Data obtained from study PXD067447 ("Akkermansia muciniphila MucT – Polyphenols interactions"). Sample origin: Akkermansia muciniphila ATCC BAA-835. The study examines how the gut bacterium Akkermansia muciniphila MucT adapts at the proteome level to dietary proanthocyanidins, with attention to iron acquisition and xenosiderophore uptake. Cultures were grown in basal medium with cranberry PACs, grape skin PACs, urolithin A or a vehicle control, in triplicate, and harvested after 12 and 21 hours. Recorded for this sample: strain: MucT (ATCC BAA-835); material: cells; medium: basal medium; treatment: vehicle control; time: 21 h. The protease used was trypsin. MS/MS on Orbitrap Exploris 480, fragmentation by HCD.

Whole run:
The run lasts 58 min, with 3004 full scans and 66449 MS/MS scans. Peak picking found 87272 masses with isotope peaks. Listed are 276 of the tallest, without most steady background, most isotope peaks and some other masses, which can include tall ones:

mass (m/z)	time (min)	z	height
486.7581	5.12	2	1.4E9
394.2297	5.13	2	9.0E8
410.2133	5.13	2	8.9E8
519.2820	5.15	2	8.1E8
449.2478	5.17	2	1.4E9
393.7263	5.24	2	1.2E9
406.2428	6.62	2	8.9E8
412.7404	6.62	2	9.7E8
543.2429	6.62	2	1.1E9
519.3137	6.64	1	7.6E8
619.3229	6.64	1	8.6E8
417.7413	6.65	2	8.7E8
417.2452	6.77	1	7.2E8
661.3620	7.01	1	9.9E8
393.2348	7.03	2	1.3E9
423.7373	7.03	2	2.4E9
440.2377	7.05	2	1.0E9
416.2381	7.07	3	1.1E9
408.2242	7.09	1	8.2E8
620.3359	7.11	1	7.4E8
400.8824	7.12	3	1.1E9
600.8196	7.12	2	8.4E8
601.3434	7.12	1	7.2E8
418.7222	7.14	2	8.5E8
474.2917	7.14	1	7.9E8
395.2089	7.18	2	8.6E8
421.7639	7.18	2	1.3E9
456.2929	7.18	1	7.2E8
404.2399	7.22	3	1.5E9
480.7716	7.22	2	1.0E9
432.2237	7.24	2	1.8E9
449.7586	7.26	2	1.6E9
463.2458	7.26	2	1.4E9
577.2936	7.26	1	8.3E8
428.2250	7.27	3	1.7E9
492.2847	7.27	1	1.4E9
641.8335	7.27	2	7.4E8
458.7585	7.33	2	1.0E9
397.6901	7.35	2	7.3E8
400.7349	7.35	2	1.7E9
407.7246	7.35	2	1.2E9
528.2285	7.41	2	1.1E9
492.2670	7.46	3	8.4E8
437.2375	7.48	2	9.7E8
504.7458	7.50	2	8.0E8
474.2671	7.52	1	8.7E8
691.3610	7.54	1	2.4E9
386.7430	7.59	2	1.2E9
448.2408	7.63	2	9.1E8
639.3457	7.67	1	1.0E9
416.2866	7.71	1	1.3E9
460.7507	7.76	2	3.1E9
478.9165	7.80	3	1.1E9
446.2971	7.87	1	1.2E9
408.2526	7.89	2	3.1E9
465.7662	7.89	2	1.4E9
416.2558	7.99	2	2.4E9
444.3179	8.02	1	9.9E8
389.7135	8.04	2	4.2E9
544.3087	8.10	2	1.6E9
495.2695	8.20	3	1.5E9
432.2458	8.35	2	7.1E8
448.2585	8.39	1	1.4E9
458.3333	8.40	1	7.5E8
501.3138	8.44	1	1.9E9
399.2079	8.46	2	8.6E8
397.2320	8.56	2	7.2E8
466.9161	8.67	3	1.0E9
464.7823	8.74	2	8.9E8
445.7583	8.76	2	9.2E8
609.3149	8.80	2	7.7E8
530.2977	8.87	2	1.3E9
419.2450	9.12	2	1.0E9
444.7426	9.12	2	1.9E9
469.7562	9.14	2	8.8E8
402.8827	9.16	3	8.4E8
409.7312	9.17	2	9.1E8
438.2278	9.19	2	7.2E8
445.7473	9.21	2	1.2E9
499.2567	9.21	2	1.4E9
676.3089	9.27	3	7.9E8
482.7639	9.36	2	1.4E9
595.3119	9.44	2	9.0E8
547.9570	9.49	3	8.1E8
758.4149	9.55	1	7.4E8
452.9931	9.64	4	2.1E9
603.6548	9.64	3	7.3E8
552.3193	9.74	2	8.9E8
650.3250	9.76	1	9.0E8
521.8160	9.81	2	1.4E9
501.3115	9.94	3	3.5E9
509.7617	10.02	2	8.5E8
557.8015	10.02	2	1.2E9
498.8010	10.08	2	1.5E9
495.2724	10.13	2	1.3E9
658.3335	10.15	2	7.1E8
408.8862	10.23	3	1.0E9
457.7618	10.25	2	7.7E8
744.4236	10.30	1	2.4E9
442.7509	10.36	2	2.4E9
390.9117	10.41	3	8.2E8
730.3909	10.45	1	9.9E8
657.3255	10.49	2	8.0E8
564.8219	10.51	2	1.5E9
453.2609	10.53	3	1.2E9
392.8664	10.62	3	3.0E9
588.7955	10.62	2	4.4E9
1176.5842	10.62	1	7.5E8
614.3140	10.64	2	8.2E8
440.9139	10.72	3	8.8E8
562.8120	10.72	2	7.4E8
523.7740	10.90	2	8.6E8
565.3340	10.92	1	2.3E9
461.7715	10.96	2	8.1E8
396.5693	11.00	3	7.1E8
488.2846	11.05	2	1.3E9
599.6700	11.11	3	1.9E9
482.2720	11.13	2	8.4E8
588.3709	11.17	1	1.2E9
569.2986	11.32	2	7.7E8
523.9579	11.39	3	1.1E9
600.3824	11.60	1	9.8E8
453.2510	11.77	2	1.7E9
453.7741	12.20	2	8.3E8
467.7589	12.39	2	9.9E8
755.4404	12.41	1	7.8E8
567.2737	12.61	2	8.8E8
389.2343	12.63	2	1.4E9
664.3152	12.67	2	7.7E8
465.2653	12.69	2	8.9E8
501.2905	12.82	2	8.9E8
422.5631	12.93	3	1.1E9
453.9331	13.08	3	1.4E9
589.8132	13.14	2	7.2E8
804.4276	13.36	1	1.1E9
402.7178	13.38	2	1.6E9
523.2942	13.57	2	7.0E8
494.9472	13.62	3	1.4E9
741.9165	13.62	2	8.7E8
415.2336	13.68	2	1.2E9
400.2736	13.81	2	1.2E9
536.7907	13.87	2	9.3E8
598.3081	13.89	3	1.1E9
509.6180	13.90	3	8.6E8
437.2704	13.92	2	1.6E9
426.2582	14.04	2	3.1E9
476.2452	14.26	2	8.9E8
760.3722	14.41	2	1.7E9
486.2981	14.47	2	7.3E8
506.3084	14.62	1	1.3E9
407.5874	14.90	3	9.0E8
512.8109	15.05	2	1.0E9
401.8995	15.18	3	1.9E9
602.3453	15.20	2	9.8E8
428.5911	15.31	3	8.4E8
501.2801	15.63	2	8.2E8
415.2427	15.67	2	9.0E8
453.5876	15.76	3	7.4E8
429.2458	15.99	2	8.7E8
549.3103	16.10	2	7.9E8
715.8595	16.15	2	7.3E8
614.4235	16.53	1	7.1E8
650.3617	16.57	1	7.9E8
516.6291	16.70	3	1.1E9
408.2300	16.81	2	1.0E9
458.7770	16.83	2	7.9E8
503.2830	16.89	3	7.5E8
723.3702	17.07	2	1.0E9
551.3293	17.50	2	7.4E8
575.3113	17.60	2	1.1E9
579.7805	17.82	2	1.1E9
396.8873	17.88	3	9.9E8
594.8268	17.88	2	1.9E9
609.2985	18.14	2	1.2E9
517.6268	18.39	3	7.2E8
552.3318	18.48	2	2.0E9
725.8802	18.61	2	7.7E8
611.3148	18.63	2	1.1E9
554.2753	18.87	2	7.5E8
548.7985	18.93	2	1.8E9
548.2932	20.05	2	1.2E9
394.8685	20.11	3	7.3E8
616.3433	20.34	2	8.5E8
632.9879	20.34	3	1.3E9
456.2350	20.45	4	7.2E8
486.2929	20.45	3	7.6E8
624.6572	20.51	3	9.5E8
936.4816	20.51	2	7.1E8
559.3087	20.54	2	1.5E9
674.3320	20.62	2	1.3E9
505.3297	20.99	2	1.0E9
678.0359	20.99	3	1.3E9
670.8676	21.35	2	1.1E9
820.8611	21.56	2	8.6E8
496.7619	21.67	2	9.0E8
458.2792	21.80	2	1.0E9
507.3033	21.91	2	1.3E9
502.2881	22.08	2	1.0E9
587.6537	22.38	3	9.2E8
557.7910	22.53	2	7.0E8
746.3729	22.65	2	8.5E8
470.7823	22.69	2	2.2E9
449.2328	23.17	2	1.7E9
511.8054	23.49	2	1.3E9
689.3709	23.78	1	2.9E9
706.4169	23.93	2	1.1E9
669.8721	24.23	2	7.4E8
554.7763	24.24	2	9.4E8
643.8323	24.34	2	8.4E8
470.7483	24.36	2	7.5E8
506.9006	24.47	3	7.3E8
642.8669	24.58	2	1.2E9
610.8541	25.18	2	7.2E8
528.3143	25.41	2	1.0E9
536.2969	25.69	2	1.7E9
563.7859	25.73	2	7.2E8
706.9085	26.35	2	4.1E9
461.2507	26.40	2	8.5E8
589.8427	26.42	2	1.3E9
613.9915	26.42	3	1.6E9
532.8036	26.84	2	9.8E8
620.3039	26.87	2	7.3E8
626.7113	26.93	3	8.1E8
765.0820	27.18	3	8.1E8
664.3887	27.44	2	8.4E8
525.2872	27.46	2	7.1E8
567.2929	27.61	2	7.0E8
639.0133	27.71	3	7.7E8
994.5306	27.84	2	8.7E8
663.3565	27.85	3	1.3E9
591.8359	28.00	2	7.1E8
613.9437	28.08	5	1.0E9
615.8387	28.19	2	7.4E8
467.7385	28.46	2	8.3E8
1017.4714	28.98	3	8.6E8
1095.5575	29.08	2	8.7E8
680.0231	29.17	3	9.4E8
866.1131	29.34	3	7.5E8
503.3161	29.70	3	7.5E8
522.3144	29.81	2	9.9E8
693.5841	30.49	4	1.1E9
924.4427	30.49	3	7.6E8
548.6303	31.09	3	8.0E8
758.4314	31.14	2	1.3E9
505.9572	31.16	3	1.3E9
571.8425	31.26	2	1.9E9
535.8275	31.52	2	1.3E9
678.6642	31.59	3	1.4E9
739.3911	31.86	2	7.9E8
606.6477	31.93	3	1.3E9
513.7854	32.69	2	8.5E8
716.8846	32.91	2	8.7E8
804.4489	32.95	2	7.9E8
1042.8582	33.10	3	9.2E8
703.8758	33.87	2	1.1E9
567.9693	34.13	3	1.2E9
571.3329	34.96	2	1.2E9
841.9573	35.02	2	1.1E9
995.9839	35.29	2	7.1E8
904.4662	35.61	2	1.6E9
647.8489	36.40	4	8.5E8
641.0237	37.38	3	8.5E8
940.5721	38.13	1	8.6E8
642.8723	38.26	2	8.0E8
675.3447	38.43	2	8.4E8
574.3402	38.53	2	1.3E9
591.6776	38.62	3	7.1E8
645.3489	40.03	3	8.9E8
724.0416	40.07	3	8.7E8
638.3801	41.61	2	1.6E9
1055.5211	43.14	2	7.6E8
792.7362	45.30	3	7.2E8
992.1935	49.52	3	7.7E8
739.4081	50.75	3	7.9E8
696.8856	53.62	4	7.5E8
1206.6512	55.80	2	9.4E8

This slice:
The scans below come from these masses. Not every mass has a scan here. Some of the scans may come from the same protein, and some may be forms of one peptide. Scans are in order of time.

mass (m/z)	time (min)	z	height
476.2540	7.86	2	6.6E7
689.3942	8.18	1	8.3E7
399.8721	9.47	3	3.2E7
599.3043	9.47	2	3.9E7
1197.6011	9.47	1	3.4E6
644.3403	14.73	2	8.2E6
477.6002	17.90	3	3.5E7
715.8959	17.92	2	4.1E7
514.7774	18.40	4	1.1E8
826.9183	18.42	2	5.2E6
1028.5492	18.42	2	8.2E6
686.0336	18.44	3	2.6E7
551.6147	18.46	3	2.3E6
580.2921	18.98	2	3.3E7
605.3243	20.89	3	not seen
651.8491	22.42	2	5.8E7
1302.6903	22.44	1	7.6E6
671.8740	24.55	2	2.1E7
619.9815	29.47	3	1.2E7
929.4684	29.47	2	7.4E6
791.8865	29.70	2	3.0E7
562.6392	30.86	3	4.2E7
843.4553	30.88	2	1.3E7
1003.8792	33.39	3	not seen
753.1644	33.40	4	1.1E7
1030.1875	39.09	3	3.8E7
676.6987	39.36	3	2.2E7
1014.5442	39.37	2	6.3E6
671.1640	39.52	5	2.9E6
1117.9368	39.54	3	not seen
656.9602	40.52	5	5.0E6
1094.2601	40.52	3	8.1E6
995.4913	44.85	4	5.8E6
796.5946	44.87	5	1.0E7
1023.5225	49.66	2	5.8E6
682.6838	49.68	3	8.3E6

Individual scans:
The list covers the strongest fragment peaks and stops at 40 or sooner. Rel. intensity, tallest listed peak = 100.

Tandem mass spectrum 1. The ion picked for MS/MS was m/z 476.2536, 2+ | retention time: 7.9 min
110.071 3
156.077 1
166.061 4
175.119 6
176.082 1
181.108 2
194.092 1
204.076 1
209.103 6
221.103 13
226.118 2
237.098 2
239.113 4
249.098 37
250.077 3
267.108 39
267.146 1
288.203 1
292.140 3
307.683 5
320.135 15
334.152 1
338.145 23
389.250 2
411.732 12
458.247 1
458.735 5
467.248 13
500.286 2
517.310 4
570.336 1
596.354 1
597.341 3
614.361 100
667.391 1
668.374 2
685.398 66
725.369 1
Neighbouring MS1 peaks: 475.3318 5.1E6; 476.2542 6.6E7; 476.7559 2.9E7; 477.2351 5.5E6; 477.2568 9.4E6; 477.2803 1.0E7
What each peak is: 175.12 (y1 +R) | 288.20 (y2 +I) | 389.25 (y3 +T) | 517.31 (y4 +Q) | 614.36 (y5 +P) | 307.68 (y5^2) | 685.40 (y6 +A) | 411.73 (y7^2 +H) | 267.11 (b2 +EH) | 338.15 (b3 +A) | 500.29 (y4-17) | 596.35 (y5-18) | 667.39 (y6-18) | 668.37 (y6-17) | 249.10 (b2-18) | 320.14 (b3-18) | 239.11 (a2) | 467.25 (p-18^2) | 181.11 (int HA-28) | 209.10 (int HA) | 226.12 (int PQ) | 110.07 (H immonium)
Best candidate: EHAPQTIR (confident)
From: 3-isopropylmalate dehydratase (Amuc_0667, B2UPW9)

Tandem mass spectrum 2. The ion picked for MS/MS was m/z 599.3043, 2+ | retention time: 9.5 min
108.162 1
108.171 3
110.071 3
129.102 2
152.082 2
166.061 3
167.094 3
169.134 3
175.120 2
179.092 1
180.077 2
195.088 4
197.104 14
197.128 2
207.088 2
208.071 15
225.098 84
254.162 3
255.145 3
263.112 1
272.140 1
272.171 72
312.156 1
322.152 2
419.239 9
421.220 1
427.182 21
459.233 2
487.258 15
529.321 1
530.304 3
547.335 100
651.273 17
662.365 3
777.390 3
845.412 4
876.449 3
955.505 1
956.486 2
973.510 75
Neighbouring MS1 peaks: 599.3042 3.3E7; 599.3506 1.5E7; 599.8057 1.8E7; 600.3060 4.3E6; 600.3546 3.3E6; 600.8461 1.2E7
What each peak is: 547.34 (y4) | 662.37 (y5 +D) | 777.39 (y6 +D) | 876.45 (y7 +V) | 973.51 (y8 +P) | 487.26 (y8^2) | 225.10 (b2 +SH) | 322.15 (b3 +P) | 421.22 (b4 +V) | 651.27 (b6 +DD) | 129.10 (y1-18) | 529.32 (y4-18) | 530.30 (y4-17) | 955.51 (y8-18) | 956.49 (y8-17) | 207.09 (b2-18) | 197.10 (a2) | 169.13 (int PV-28) | 197.13 (int PV) | 254.16 (int PR) | 312.16 (int PVD) | 427.18 (int PVDD) | 110.07 (H immonium)
Best candidate: SHPVDDPRFK (confident)
From: 3-isopropylmalate dehydratase (Amuc_0667, B2UPW9)

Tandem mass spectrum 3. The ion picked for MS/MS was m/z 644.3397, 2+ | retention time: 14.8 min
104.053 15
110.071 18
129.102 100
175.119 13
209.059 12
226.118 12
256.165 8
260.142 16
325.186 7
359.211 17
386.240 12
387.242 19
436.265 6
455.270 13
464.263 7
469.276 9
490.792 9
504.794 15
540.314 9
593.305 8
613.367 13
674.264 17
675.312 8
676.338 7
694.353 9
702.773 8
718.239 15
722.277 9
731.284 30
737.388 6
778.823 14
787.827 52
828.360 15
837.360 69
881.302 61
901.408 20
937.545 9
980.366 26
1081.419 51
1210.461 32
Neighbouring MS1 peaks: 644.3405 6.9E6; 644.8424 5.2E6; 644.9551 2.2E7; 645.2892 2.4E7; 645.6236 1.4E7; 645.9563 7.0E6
What each peak is: 209.06 (y2 +SC) | 675.31 (y7) | 613.37 (b5) | 937.55 (b8 +PQV) | 469.28 (b8^2) | 504.79 (b9^2 +A) | 540.31 (b10^2 +A) | 226.12 (b2-17)
Best candidate: KNKELPQVAASC (fairly confident)
From: 3-isopropylmalate dehydratase (Amuc_0667, B2UPW9)

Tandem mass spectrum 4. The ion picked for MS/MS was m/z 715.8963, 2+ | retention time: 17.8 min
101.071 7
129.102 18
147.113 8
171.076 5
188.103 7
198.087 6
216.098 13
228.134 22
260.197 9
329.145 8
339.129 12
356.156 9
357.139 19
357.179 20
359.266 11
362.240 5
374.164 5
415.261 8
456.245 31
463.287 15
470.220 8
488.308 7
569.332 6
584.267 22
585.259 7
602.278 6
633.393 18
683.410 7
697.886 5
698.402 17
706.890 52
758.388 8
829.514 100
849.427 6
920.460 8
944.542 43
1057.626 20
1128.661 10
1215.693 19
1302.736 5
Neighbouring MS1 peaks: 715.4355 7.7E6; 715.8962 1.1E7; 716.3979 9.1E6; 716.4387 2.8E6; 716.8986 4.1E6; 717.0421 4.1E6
What each peak is: 147.11 (y1 +K) | 362.24 (y3 +SK) | 463.29 (y4 +T) | 633.39 (y6 +GI) | 829.51 (y8 +PV) | 415.26 (y8^2) | 944.54 (y9 +D) | 1057.63 (y10 +L) | 1128.66 (y11 +A) | 1215.69 (y12 +S) | 1302.74 (y13 +S) | 216.10 (b2 +QS) | 374.16 (b4 +SA) | 602.28 (b6 +LD) | 129.10 (y1-18) | 198.09 (b2-18) | 356.16 (b4-18) | 357.14 (b4-17) | 470.22 (b5-17) | 584.27 (b6-18) | 101.07 (a1) | 188.10 (a2) | 706.89 (p-18^2)
Best candidate: QSSALDPVGITSKK (confident)
From: Lipoprotein (Amuc_1622, B2ULZ8)

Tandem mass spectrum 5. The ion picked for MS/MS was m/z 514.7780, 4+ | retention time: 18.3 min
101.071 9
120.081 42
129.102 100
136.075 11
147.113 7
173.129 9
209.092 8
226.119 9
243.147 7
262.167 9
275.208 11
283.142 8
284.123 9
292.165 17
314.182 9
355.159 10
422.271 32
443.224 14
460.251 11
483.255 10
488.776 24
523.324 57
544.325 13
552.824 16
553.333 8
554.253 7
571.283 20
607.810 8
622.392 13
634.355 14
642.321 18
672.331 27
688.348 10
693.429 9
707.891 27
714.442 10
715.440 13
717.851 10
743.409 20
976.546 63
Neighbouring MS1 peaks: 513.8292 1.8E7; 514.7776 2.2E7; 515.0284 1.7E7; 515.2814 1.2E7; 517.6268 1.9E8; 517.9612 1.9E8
What each peak is: 147.11 (y1 +K) | 275.21 (y2 +K) | 422.27 (y3 +F) | 523.32 (y4 +T) | 262.17 (y4^2) | 622.39 (y5 +V) | 693.43 (y6 +A) | 976.55 (y9 +PGE) | 488.78 (y9^2) | 552.82 (y10^2 +K) | 634.36 (y11^2 +Y) | 707.89 (y12^2 +F) | 743.41 (y13^2 +A) | 243.15 (b2 +NK) | 314.18 (b3 +A) | 443.22 (b4 +E) | 571.28 (b5 +Q) | 642.32 (b6 +A) | 717.85 (b13^2) | 129.10 (y1-18) | 226.12 (b2-17) | 554.25 (b5-17) | 284.12 (int PGE) | 292.17 (int YK) | 355.16 (int PGEA) | 101.07 (Q immonium) | 120.08 (F immonium) | 136.08 (Y immonium)
Best candidate: NKAEQAFYKPGEAVTFKK (confident)
From: Lipoprotein (Amuc_1622, B2ULZ8)

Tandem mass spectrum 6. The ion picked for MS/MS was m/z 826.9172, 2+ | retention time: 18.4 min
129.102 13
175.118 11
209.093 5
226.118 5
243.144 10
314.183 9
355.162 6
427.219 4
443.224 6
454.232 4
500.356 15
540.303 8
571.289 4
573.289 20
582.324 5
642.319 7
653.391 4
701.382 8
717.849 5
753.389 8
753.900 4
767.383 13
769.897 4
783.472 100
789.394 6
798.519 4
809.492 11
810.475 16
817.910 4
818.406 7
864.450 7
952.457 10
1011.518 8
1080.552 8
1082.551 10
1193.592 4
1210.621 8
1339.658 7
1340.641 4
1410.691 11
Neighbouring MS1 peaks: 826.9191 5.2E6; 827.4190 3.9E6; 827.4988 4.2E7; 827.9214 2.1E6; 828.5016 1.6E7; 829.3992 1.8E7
Against scan 5, this peptide measures about 403.26 Da lighter. The two peak together, so the shorter may have broken off the longer in the ion source. Recurring here: that scan's b2, b3, b4, b5, b6 and b13^2. Shifted by that mass: scan 5's y9 to 573.29 (y6 here).
What each peak is: 573.29 (y6) | 701.38 (y7 +K) | 864.45 (y8 +Y) | 1011.52 (y9 +F) | 1082.55 (y10 +A) | 1210.62 (y11 +Q) | 1339.66 (y12 +E) | 1410.69 (y13 +A) | 769.90 (y14^2 +K) | 243.14 (b2 +NK) | 314.18 (b3 +A) | 443.22 (b4 +E) | 571.29 (b5 +Q) | 642.32 (b6 +A) | 789.39 (b7 +F) | 952.46 (b8 +Y) | 1080.55 (b9 +K) | 717.85 (b13^2) | 767.38 (b14^2 +V) | 1193.59 (y11-17) | 226.12 (b2-17) | 817.91 (p-18^2) | 818.41 (p-17^2) | 355.16 (int PGEA) | 454.23 (int PGEAV)
Best candidate: NKAEQAFYKPGEAVT (confident)
From: Lipoprotein (Amuc_1622, B2ULZ8)

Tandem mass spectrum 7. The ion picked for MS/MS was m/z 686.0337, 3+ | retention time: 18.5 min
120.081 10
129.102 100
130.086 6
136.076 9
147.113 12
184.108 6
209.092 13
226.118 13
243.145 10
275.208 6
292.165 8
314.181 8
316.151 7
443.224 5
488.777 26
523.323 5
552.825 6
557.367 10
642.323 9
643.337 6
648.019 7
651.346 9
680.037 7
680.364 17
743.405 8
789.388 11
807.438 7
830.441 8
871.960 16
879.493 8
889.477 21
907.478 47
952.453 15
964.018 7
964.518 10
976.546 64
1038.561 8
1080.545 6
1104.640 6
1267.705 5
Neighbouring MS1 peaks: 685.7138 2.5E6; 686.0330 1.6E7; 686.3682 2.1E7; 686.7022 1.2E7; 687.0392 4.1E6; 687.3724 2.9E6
The same neutral mass as scan 5, in a different charge state and at about the same time. Recurring here: scan 5's b6, y1, y2, y4, y9, y9^2, y10^2 and y13^2.
What each peak is: 147.11 (y1 +K) | 275.21 (y2 +K) | 523.32 (y4 +TF) | 879.49 (y8) | 976.55 (y9 +P) | 488.78 (y9^2) | 1104.64 (y10 +K) | 552.83 (y10^2) | 1267.71 (y11 +Y) | 743.41 (y13^2 +AF) | 807.44 (y14^2 +Q) | 871.96 (y15^2 +E) | 907.48 (y16^2 +A) | 648.02 (y17^3 +K) | 243.15 (b2 +NK) | 314.18 (b3 +A) | 443.22 (b4 +E) | 642.32 (b6 +QA) | 789.39 (b7 +F) | 952.45 (b8 +Y) | 1080.55 (b9 +K) | 129.10 (y1-18) | 130.09 (y1-17) | 226.12 (b2-17) | 680.36 (p-17^3) | 292.17 (int YK) | 120.08 (F immonium) | 136.08 (Y immonium)
Best candidate: NKAEQAFYKPGEAVTFKK (confident)
From: Lipoprotein (Amuc_1622, B2ULZ8)

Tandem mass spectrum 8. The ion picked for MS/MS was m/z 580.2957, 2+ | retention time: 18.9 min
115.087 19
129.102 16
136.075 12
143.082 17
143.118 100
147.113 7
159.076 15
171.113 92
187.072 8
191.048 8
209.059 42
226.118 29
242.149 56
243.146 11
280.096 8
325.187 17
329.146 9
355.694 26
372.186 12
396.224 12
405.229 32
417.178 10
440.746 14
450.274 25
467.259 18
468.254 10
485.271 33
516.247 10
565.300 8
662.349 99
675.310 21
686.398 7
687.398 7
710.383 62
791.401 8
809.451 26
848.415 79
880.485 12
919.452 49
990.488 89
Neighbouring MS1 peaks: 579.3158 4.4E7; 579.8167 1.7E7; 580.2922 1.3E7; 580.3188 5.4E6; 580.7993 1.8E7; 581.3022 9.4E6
Compared with scan 3, the neutral mass is about 128.09 Da lighter. Recurring here: scan 3's y2 and y7. Shifted by that mass, divided by the ion's charge: that scan's b5 to 485.27 (b4 here), b8 to 809.45 (b7 here), b8^2 to 405.23 (b7^2 here), b9^2 to 440.75 (b8^2 here).
What each peak is: 209.06 (y2 +SC) | 280.10 (y3 +A) | 675.31 (y7) | 243.15 (b2 +NK) | 372.19 (b3 +E) | 485.27 (b4 +L) | 710.38 (b6 +PQ) | 355.69 (b6^2) | 809.45 (b7 +V) | 405.23 (b7^2) | 880.49 (b8 +A) | 440.75 (b8^2) | 191.05 (y2-18) | 226.12 (b2-17) | 467.26 (b4-18) | 565.30 (b5-17) | 396.22 (b7-18^2) | 325.19 (int PQV)
Best candidate: NKELPQVAASC (confident)
From: 3-isopropylmalate dehydratase (Amuc_0667, B2UPW9)
Likely co-fragmented peptide: AVAAGEPDGFVK, charge 2, m/z 580.80; its peaks: 147.11 (y1) | 171.11 (b2) | 242.15 (b3) | 450.27 (y4) | 662.35 (y6) | 848.42 (y8) | 919.45 (y9) | 990.49 (y10)

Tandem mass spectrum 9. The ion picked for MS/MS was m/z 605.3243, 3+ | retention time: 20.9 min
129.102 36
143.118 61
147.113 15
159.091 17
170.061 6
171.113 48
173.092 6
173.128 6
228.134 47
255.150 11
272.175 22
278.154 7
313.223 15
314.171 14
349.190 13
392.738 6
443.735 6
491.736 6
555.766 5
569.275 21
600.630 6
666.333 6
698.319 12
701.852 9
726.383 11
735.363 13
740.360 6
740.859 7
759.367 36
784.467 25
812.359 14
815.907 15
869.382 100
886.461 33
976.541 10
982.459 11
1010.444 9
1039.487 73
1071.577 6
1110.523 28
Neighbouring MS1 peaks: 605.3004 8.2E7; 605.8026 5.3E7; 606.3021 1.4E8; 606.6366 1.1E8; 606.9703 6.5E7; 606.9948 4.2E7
What each peak is: 147.11 (y1 +K) | 976.54 (y9) | 129.10 (y1-18) | 173.09 (a2)
Best candidate: AEQAFYKPGEAVTFKK (tentative)
From: Lipoprotein (Amuc_1622, B2ULZ8), if the peptide is right
Likely co-fragmented peptide: VAGLGNEGYAMK, charge 2, m/z 605.30; its peaks: 171.11 (b2) | 228.13 (b3) | 278.15 (y2) | 349.19 (y3) | 569.28 (y5) | 698.32 (y6) | 812.36 (y7) | 869.38 (y8) | 1039.49 (y10) | 1110.52 (y11)

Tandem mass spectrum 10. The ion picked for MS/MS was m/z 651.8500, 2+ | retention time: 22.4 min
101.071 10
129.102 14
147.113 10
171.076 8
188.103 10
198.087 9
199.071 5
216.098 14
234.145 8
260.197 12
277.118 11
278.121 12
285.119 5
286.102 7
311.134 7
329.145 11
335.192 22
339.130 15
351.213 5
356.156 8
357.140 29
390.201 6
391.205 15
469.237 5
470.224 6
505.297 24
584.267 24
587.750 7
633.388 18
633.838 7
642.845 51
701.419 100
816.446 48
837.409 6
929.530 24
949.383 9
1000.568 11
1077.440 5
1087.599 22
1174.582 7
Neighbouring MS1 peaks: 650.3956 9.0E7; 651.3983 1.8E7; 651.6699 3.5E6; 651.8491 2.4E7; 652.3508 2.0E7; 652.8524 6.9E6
Against scan 4, this peptide measures about 128.09 Da lighter. Shared peaks include that scan's b2 and y1. Shifted by that mass, divided by the ion's charge: that scan's y3 to 234.15 (y2 here), y4 to 335.19 (y3 here), y6 to 505.30 (y5 here), y8 to 701.42 (y7 here), y8^2 to 351.21 (y7^2 here).
What each peak is: 147.11 (y1 +K) | 234.15 (y2 +S) | 335.19 (y3 +T) | 505.30 (y5 +GI) | 701.42 (y7 +PV) | 351.21 (y7^2) | 816.45 (y8 +D) | 929.53 (y9 +L) | 1000.57 (y10 +A) | 1087.60 (y11 +S) | 216.10 (b2 +QS) | 129.10 (y1-18) | 198.09 (b2-18) | 199.07 (b2-17) | 285.12 (b3-18) | 286.10 (b3-17) | 356.16 (b4-18) | 357.14 (b4-17) | 469.24 (b5-18) | 470.22 (b5-17) | 584.27 (b6-18) | 837.41 (b9-18) | 101.07 (a1) | 188.10 (a2) | 642.85 (p-18^2)
Best candidate: QSSALDPVGITSK (confident)
From: Lipoprotein (Amuc_1622, B2ULZ8)

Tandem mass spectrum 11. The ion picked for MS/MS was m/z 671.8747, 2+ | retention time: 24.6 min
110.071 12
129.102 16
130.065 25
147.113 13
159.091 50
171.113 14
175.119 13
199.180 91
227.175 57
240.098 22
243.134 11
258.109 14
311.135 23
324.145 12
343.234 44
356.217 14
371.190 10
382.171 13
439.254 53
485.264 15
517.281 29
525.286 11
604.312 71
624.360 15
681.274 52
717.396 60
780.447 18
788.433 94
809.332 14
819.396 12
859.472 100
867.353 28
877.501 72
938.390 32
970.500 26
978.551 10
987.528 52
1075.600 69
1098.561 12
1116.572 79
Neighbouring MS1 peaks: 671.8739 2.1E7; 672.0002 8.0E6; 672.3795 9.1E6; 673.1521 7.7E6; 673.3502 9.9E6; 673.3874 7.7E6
What each peak is: 147.11 (y1 +K) | 343.23 (y3 +PV) | 517.28 (y4 +C(pam)) | 604.31 (y5 +S) | 717.40 (y6 +L) | 788.43 (y7 +A) | 859.47 (y8 +A) | 987.53 (y9 +Q) | 1116.57 (y10 +E) | 227.18 (b2 +LL) | 356.22 (b3 +E) | 129.10 (y1-18) | 970.50 (y9-17) | 485.26 (y9-18^2) | 1098.56 (y10-18) | 199.18 (a2) | 240.10 (int EQ-18) | 243.13 (int LE) | 258.11 (int EQ) | 371.19 (int LEQ)
Best candidate: LLEQAALSC(pam)PVK (fairly confident)
From: OsmC family protein (Amuc_0342, B2UMX5)

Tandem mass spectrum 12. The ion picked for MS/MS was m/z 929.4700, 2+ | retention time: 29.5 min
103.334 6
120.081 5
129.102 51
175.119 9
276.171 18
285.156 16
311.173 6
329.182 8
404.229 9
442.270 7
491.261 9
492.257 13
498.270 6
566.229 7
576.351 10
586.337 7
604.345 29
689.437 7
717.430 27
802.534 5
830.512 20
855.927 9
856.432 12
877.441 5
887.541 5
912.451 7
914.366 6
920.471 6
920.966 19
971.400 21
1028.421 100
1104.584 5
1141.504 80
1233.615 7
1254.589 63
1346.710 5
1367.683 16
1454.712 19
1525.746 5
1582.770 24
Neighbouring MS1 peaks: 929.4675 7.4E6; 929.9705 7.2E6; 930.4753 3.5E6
What each peak is: 175.12 (y1 +R) | 566.23 (y6) | 971.40 (y10) | 1028.42 (y11 +G) | 1141.50 (y12 +L) | 1254.59 (y13 +I) | 1367.68 (y14 +I) | 1454.71 (y15 +S) | 1525.75 (y16 +A) | 1582.77 (y17 +G) | 855.93 (y18^2 +K) | 276.17 (b2 +FK) | 404.23 (b4 +GA) | 491.26 (b5 +S) | 604.35 (b6 +I) | 717.43 (b7 +I) | 830.51 (b8 +L) | 887.54 (b9 +G) | 586.34 (b6-18) | 576.35 (a6) | 689.44 (a7) | 329.18 (int GASI) | 120.08 (F immonium) | 856.43 (y18^2 isotope)
Best candidate: FKGASIILGGSNFGCGSSR (confident)
From: 3-isopropylmalate dehydratase (Amuc_0667, B2UPW9)
Likely co-fragmented peptide: ALEQALENIEKQPGYR, charge 2, m/z 929.99; its peaks: 492.26 (y4) | 1104.58 (y9) | 1233.62 (y10) | 1346.71 (y11)

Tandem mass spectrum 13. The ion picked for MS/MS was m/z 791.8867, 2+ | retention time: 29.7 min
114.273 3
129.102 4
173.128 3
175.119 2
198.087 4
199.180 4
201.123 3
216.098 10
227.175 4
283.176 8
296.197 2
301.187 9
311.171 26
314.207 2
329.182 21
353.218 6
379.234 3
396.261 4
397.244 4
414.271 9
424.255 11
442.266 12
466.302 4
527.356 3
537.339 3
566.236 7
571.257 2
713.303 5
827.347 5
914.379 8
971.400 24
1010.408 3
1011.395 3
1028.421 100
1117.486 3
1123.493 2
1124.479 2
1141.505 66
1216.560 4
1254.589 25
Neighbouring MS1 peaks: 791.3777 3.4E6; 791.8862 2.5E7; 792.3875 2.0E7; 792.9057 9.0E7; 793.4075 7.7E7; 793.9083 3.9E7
Relative to scan 12, this peptide measures about 275.17 Da lighter. Recurring here: that scan's y1, y6, y10, y11, y12 and y13. Moved by the same mass: that scan's b5 to 216.10 (b3 here), b6 to 329.18 (b4 here), b7 to 442.27 (b5 here).
What each peak is: 175.12 (y1 +R) | 566.24 (y6) | 713.30 (y7 +F) | 827.35 (y8 +N) | 914.38 (y9 +S) | 971.40 (y10 +G) | 1028.42 (y11 +G) | 1141.51 (y12 +L) | 571.26 (y12^2) | 1254.59 (y13 +I) | 216.10 (b3 +GAS) | 329.18 (b4 +I) | 442.27 (b5 +I) | 1010.41 (y11-18) | 1011.40 (y11-17) | 1123.49 (y12-18) | 1124.48 (y12-17) | 198.09 (b3-18) | 311.17 (b4-18) | 424.26 (b5-18) | 537.34 (b6-18) | 301.19 (a4) | 414.27 (a5) | 173.13 (int SI-28) | 199.18 (int II-28) | 201.12 (int SI) | 227.18 (int II) | 296.20 (int SII-18) | 314.21 (int SII)
Best candidate: GASIILGGSNFGCGSSR (confident)
From: 3-isopropylmalate dehydratase (Amuc_0667, B2UPW9)

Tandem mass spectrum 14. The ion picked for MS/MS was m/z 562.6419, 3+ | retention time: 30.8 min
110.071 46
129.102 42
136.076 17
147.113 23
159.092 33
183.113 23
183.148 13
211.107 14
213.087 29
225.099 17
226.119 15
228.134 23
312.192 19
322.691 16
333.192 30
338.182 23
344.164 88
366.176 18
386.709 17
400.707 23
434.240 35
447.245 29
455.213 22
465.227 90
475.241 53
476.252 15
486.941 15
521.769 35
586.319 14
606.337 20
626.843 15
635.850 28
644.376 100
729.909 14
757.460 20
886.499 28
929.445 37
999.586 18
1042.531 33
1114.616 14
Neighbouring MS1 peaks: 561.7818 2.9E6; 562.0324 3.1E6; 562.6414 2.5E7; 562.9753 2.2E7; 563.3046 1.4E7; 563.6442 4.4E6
What each peak is: 147.11 (y1 +K) | 333.19 (y2 +W) | 434.24 (y3 +T) | 644.38 (y5 +PI) | 322.69 (y5^2) | 757.46 (y6 +I) | 886.50 (y7 +E) | 999.59 (y8 +I) | 1114.62 (y9 +D) | 606.34 (y10^2 +P) | 225.10 (b2 +HS) | 338.18 (b3 +L) | 475.24 (b4 +H) | 344.16 (b6^2 +PD) | 400.71 (b7^2 +I) | 929.45 (b8 +E) | 465.23 (b8^2) | 1042.53 (b9 +I) | 521.77 (b9^2) | 626.84 (b11^2 +PI) | 129.10 (y1-18) | 447.25 (a4) | 213.09 (int PD) | 312.19 (int PIT) | 455.21 (int PDIE) | 110.07 (H immonium) | 159.09 (W immonium)
Best candidate: HSLHPDIEIPITWK (confident)
From: OsmC family protein (Amuc_0342, B2UMX5)

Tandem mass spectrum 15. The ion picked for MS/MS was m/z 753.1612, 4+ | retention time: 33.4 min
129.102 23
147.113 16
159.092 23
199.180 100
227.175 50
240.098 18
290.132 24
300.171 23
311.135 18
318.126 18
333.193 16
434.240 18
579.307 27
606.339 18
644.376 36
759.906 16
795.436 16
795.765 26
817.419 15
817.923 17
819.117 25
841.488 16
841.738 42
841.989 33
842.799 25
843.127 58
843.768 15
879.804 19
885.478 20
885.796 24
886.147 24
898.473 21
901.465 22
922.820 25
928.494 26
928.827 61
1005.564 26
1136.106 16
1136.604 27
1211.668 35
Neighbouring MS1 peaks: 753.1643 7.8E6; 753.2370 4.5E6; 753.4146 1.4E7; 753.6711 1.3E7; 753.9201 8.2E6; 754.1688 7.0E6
What each peak is: 147.11 (y1 +K) | 333.19 (y2 +W) | 434.24 (y3 +T) | 644.38 (y5 +PI) | 1211.67 (y10) | 606.34 (y10^2) | 1005.56 (y17^2) | 1136.11 (y19^2 +SC(pam)) | 795.44 (y20^3 +L) | 819.12 (y21^3 +A) | 842.80 (y22^3 +A) | 885.48 (y23^3 +Q) | 928.49 (y24^3 +E) | 227.18 (b2 +LL) | 129.10 (y1-18) | 199.18 (a2) | 159.09 (W immonium) | 795.77 (y20^3 isotope) | 843.13 (y22^3 isotope) | 928.83 (y24^3 isotope) | 1136.60 (y19^2 isotope)
Best candidate: LLEQAALSC(pam)PVKHSLHPDIEIPITWK (tentative)
From: OsmC family protein (Amuc_0342, B2UMX5), if the peptide is right

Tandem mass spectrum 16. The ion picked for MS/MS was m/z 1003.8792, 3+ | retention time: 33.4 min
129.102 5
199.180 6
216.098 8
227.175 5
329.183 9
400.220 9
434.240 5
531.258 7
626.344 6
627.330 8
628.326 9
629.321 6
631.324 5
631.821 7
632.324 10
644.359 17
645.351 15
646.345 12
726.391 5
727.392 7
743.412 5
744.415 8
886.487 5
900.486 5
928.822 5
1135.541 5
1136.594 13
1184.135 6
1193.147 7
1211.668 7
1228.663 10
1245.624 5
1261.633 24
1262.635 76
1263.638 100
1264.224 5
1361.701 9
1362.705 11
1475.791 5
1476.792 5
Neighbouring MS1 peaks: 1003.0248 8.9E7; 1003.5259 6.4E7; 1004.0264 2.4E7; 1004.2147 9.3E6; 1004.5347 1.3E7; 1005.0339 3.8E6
What each peak is: 434.24 (y3 +TWK) | 1211.67 (y10) | 227.18 (b2 +LL) | 626.34 (b6) | 129.10 (y1-18) | 1184.14 (y20-17^2) | 199.18 (a2)
Best candidate: LLEQAALSC(pam)PVKHSLHPDIEIPITWK (doubtful)
From: OsmC family protein (Amuc_0342, B2UMX5), if the peptide is right

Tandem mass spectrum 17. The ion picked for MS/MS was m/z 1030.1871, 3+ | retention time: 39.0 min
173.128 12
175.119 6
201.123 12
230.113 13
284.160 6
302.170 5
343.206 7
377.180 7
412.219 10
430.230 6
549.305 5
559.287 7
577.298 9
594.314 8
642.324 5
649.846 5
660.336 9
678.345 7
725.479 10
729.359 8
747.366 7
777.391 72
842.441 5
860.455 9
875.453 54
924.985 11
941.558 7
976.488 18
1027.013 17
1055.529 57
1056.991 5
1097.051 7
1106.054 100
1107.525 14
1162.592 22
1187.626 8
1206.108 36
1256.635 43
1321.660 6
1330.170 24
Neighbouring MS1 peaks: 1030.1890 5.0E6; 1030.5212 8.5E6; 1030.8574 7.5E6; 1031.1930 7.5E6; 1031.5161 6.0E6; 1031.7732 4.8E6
What each peak is: 175.12 (y1 +R) | 343.21 (y3 +PA) | 725.48 (y6 +RII) | 941.56 (y8 +TD) | 1187.63 (y10 +MD) | 594.31 (y10^2) | 777.39 (y14^2) | 875.45 (y16^2 +PV) | 924.99 (y17^2 +V) | 976.49 (y18^2 +C) | 1027.01 (y19^2 +T) | 1055.53 (y20^2 +G) | 1106.05 (y21^2 +T) | 1162.59 (y22^2 +I) | 1206.11 (y23^2 +S) | 1256.64 (y24^2 +T) | 1330.17 (y25^2 +F) | 201.12 (b2 +SL) | 302.17 (b3 +T) | 430.23 (b4 +Q) | 577.30 (b5 +F) | 678.35 (b6 +T) | 1097.05 (y21-18^2) | 284.16 (b3-18) | 412.22 (b4-18) | 559.29 (b5-18) | 660.34 (b6-18) | 747.37 (b7-18) | 860.46 (b8-18) | 173.13 (a2) | 549.31 (a5) | 230.11 (int TQ) | 377.18 (int TQF)
Best candidate: SLTQFTSITGTCVPVPGPDMDTDRIIPAR (confident)
From: 3-isopropylmalate dehydratase (Amuc_0667, B2UPW9)

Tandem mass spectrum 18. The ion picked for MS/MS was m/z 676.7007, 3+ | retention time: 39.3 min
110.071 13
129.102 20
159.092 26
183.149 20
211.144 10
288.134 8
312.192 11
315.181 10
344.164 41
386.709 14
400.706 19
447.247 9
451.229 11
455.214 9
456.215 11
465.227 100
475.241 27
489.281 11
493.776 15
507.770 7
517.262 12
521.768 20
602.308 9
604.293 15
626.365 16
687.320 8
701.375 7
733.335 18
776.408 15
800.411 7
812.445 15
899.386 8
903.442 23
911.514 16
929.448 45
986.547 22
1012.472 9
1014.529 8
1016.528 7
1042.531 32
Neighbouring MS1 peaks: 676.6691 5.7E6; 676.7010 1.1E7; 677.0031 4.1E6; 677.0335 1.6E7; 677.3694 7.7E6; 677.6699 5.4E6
Compared with scan 14, the neutral mass is about 342.18 Da heavier. Recurring here: that scan's b4, b6^2, b7^2, b8, b8^2, b9 and b9^2. Shifted by that mass, divided by the ion's charge: that scan's y1 to 489.28 (y4 here), y3 to 776.41 (y6 here), y5 to 986.55 (y8 here), y5^2 to 493.78 (y8^2 here).
What each peak is: 489.28 (y4) | 776.41 (y6 +TW) | 986.55 (y8 +PI) | 493.78 (y8^2) | 475.24 (b4) | 687.32 (b6 +PD) | 344.16 (b6^2) | 800.41 (b7 +I) | 400.71 (b7^2) | 929.45 (b8 +E) | 465.23 (b8^2) | 1042.53 (b9 +I) | 521.77 (b9^2) | 447.25 (a4) | 1014.53 (a9) | 183.15 (int IP-28) | 211.14 (int IP) | 288.13 (int TW) | 312.19 (int PIT) | 315.18 (int WK) | 455.21 (int PDIE) | 602.31 (int TWKW) | 626.37 (int PITWK) | 812.45 (int PITWKW) | 110.07 (H immonium) | 159.09 (W immonium)
Best candidate: HSLHPDIEIPITWKWVG (fairly confident)
From: OsmC family protein (Amuc_0342, B2UMX5)
Likely co-fragmented peptide: WMAEHMLLLGIESPDGTK, charge 3, m/z 676.67; its peaks: 517.26 (y5) | 604.29 (y6) | 733.34 (y7) | 899.39 (b7) | 903.44 (y9) | 1012.47 (b8) | 1016.53 (y10)

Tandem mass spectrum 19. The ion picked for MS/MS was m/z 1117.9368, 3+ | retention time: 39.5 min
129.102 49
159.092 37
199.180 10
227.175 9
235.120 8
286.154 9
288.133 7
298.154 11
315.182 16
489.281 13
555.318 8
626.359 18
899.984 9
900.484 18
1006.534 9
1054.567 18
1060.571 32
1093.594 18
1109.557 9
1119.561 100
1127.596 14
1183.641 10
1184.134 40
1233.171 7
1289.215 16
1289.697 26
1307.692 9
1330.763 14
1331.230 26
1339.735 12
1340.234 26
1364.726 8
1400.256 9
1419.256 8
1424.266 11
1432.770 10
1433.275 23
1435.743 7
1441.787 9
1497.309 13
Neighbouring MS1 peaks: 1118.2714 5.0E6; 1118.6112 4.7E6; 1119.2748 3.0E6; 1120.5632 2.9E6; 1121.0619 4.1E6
What each peak is: 489.28 (y4) | 227.18 (b2 +LL) | 555.32 (b5 +EQA) | 626.36 (b6 +A) | 899.98 (b16^2) | 1183.64 (b21^2) | 1307.69 (b12-17) | 199.18 (a2) | 159.09 (W immonium) | 900.48 (b16^2 isotope)
Best candidate: LLEQAALSC(pam)PVKHSLHPDIEIPITWKWVG (doubtful)
From: OsmC family protein (Amuc_0342, B2UMX5), if the peptide is right

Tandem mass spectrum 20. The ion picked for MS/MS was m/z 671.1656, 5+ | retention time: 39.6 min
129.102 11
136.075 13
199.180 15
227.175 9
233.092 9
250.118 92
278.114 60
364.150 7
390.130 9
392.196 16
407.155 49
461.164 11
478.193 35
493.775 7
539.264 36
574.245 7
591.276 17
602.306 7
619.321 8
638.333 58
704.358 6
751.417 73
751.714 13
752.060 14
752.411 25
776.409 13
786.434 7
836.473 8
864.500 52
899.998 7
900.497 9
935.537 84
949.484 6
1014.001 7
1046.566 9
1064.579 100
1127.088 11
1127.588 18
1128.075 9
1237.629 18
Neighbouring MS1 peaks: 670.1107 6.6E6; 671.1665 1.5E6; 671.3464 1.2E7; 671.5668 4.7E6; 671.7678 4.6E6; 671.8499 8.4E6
What each peak is: 776.41 (y6) | 493.78 (y8^2 +PI) | 752.41 (y19^3) | 227.18 (b2 +LL) | 1127.09 (b20^2) | 199.18 (a2) | 1127.59 (b20^2 isotope)
Best candidate: LLEQAALSC(pam)PVKHSLHPDIEIPITWKWVG (doubtful)
From: OsmC family protein (Amuc_0342, B2UMX5), if the peptide is right

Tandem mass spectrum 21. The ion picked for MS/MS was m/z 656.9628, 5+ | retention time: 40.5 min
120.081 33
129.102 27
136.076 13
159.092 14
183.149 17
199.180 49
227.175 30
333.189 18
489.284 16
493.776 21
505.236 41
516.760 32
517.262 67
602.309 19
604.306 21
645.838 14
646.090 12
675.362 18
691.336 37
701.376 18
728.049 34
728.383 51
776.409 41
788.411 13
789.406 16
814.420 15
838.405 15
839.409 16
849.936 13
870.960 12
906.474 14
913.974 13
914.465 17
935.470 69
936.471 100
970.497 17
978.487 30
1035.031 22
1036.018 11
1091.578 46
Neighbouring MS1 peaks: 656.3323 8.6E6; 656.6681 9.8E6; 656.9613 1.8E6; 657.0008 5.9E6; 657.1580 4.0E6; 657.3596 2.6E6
Relative to scan 18, this peptide measures about 1252.70 Da heavier. Shared peaks include that scan's y4, y6 and y8^2. Shifted by that mass, divided by the ion's charge: scan 18's b8^2 to 1091.58 (b20^2 here).
What each peak is: 489.28 (y4) | 675.36 (y5 +W) | 776.41 (y6 +T) | 493.78 (y8^2 +PI) | 227.18 (b2 +LL) | 1091.58 (b20^2) | 728.05 (b20^3) | 199.18 (a2) | 602.31 (int TWKW) | 159.09 (W immonium) | 728.38 (b20^3 isotope)
Best candidate: LLEQAALSCPVKHSLHPDIEIPITWKWVG (fairly confident)
From: OsmC family protein (Amuc_0342, B2UMX5)
Likely co-fragmented peptide: FILHYNFPPFSVGDTGR, charge 3, m/z 656.33; its peaks: 333.19 (y3) | 505.24 (y5) | 604.31 (y6) | 691.34 (y7) | 788.41 (b6) | 838.41 (y8)

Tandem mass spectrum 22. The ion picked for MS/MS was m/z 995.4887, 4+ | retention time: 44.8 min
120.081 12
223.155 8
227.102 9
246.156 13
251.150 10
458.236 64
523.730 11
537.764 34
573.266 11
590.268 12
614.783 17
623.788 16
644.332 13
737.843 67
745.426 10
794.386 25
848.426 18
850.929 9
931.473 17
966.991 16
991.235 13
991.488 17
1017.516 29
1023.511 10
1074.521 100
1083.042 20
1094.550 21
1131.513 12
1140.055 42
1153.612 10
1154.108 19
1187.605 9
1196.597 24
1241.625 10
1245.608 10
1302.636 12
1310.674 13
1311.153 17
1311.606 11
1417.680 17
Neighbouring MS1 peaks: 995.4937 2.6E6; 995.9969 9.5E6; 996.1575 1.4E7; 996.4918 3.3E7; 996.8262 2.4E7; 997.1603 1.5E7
What each peak is: 246.16 (y2 +AR) | 931.47 (y16^2) | 966.99 (y17^2 +A) | 1017.52 (y18^2 +T) | 1083.04 (y19^2 +M) | 1140.06 (y20^2 +N) | 1196.60 (y21^2 +L) | 251.15 (b2 +HI) | 590.27 (b5 +SDH) | 523.73 (b9^2) | 573.27 (b10^2 +V) | 623.79 (b11^2 +T) | 737.84 (b13^2 +ID) | 794.39 (b14^2 +L) | 850.93 (b15^2 +L) | 1074.52 (y19-17^2) | 614.78 (b11-18^2) | 223.16 (a2) | 991.24 (p-17^4) | 227.10 (int PE) | 120.08 (F immonium) | 991.49 (p-17^4 isotope)
Best candidate: HISDHPETEVTIDLLNMTASWKEGSFPIRMPAEAR (fairly confident)
From: 3-isopropylmalate dehydratase (Amuc_0667, B2UPW9)
Likely co-fragmented peptide: FAGKIEVDYAFQSLDDLPEGFSVPEGR, charge 3, m/z 996.16; its peaks: 458.24 (y4) | 644.33 (y6) | 745.43 (b7) | 848.43 (y8) | 1023.51 (b9) | 1094.55 (b10) | 1187.61 (y11) | 1241.63 (b11) | 1302.64 (y12)

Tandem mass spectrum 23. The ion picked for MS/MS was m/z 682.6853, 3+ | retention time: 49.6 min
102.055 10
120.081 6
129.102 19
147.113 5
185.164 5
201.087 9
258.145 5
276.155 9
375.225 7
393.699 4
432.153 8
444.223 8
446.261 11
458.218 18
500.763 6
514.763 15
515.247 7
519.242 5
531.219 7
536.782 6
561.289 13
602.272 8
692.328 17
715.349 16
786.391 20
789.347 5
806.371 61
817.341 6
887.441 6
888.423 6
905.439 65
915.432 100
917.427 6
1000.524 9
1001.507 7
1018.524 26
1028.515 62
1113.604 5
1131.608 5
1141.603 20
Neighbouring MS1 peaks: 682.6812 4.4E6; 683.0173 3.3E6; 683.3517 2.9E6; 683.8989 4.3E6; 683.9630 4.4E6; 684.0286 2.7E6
What each peak is: 147.11 (y1 +K) | 276.16 (y2 +E) | 375.23 (y3 +V) | 446.26 (y4 +A) | 561.29 (y5 +D) | 692.33 (y6 +M) | 806.37 (y7 +N) | 905.44 (y8 +V) | 1018.52 (y9 +L) | 1131.61 (y10 +L) | 602.27 (b5) | 715.35 (b6 +I) | 786.39 (b7 +A) | 393.70 (b7^2) | 915.43 (b8 +E) | 458.22 (b8^2) | 1028.52 (b9 +L) | 514.76 (b9^2) | 1141.60 (b10 +L) | 129.10 (y1-18) | 258.15 (y2-18) | 789.35 (y7-17) | 444.22 (y8-18^2) | 1001.51 (y9-17) | 500.76 (y9-18^2) | 1113.60 (y10-18) | 887.44 (a8) | 1000.52 (a9) | 201.09 (int AE) | 432.15 (int NMDA) | 102.06 (E immonium)
Best candidate: GRWDSIAELLVNMDAVEK (confident)
From: 3-isopropylmalate dehydratase (Amuc_0667, B2UPW9)

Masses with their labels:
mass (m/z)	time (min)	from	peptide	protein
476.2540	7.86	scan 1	EHAPQTIR	3-isopropylmalate dehydratase (B2UPW9)
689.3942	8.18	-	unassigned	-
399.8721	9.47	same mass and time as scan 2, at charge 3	SHPVDDPRFK	3-isopropylmalate dehydratase (B2UPW9)
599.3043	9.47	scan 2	SHPVDDPRFK	3-isopropylmalate dehydratase (B2UPW9)
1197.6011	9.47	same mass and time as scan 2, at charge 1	SHPVDDPRFK	3-isopropylmalate dehydratase (B2UPW9)
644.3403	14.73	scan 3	KNKELPQVAASC	3-isopropylmalate dehydratase (B2UPW9)
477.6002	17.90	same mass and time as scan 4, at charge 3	QSSALDPVGITSKK	Lipoprotein (B2ULZ8)
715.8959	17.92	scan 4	QSSALDPVGITSKK	Lipoprotein (B2ULZ8)
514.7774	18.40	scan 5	NKAEQAFYKPGEAVTFKK	Lipoprotein (B2ULZ8)
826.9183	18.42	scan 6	NKAEQAFYKPGEAVT	Lipoprotein (B2ULZ8)
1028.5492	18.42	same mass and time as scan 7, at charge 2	NKAEQAFYKPGEAVTFKK	Lipoprotein (B2ULZ8)
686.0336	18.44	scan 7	NKAEQAFYKPGEAVTFKK	Lipoprotein (B2ULZ8)
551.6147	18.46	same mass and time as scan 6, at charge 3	NKAEQAFYKPGEAVT	Lipoprotein (B2ULZ8)
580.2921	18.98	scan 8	NKELPQVAASC	3-isopropylmalate dehydratase (B2UPW9)
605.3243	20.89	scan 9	AEQAFYKPGEAVTFKK (uncertain)	Lipoprotein (B2ULZ8), if the peptide is right
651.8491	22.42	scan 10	QSSALDPVGITSK	Lipoprotein (B2ULZ8)
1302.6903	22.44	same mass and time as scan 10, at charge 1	QSSALDPVGITSK	Lipoprotein (B2ULZ8)
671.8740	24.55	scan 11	LLEQAALSC(pam)PVK	OsmC family protein (B2UMX5)
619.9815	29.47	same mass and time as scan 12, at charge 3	FKGASIILGGSNFGCGSSR	3-isopropylmalate dehydratase (B2UPW9)
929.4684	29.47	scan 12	FKGASIILGGSNFGCGSSR	3-isopropylmalate dehydratase (B2UPW9)
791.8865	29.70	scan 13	GASIILGGSNFGCGSSR	3-isopropylmalate dehydratase (B2UPW9)
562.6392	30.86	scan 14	HSLHPDIEIPITWK	OsmC family protein (B2UMX5)
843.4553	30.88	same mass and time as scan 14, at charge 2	HSLHPDIEIPITWK	OsmC family protein (B2UMX5)
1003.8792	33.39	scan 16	LLEQAALSC(pam)PVKHSLHPDIEIPITWK (only a guess)	OsmC family protein (B2UMX5), if the peptide is right
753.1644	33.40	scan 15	LLEQAALSC(pam)PVKHSLHPDIEIPITWK (only a guess)	OsmC family protein (B2UMX5), if the peptide is right
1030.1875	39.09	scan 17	SLTQFTSITGTCVPVPGPDMDTDRIIPAR	3-isopropylmalate dehydratase (B2UPW9)
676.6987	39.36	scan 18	HSLHPDIEIPITWKWVG	OsmC family protein (B2UMX5)
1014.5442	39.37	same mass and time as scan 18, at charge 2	HSLHPDIEIPITWKWVG	OsmC family protein (B2UMX5)
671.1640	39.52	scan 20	LLEQAALSC(pam)PVKHSLHPDIEIPITWKWVG (only a guess)	OsmC family protein (B2UMX5), if the peptide is right
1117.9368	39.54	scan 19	LLEQAALSC(pam)PVKHSLHPDIEIPITWKWVG (only a guess)	OsmC family protein (B2UMX5), if the peptide is right
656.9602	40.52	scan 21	LLEQAALSCPVKHSLHPDIEIPITWKWVG	OsmC family protein (B2UMX5)
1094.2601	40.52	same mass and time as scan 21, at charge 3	LLEQAALSCPVKHSLHPDIEIPITWKWVG	OsmC family protein (B2UMX5)
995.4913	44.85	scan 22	HISDHPETEVTIDLLNMTASWKEGSFPIRMPAEAR	3-isopropylmalate dehydratase (B2UPW9)
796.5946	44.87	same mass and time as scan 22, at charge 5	HISDHPETEVTIDLLNMTASWKEGSFPIRMPAEAR	3-isopropylmalate dehydratase (B2UPW9)
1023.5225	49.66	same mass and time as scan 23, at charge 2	GRWDSIAELLVNMDAVEK	3-isopropylmalate dehydratase (B2UPW9)
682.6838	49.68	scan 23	GRWDSIAELLVNMDAVEK	3-isopropylmalate dehydratase (B2UPW9)

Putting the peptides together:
- Scans 1, 2, 3, 8, 12, 13, 17, 22 and 23: 9 peptides of 3-isopropylmalate dehydratase (Amuc_0667, B2UPW9). These scans cover residues 2-30, 58-92, 133-167 and 173-202 of its 202 residues.
- Scans 4, 5, 6, 7 and 10: 4 peptides of Lipoprotein (Amuc_1622, B2ULZ8). These scans cover residues 29-42 and 47-64 of its 202 residues. Scan 9 may belong here too.
- Scans 11, 14, 18 and 21: 4 peptides of OsmC family protein (Amuc_0342, B2UMX5). These scans cover residues 107-135 of its 135 residues. Scans 15, 16, 19 and 20 may belong here too.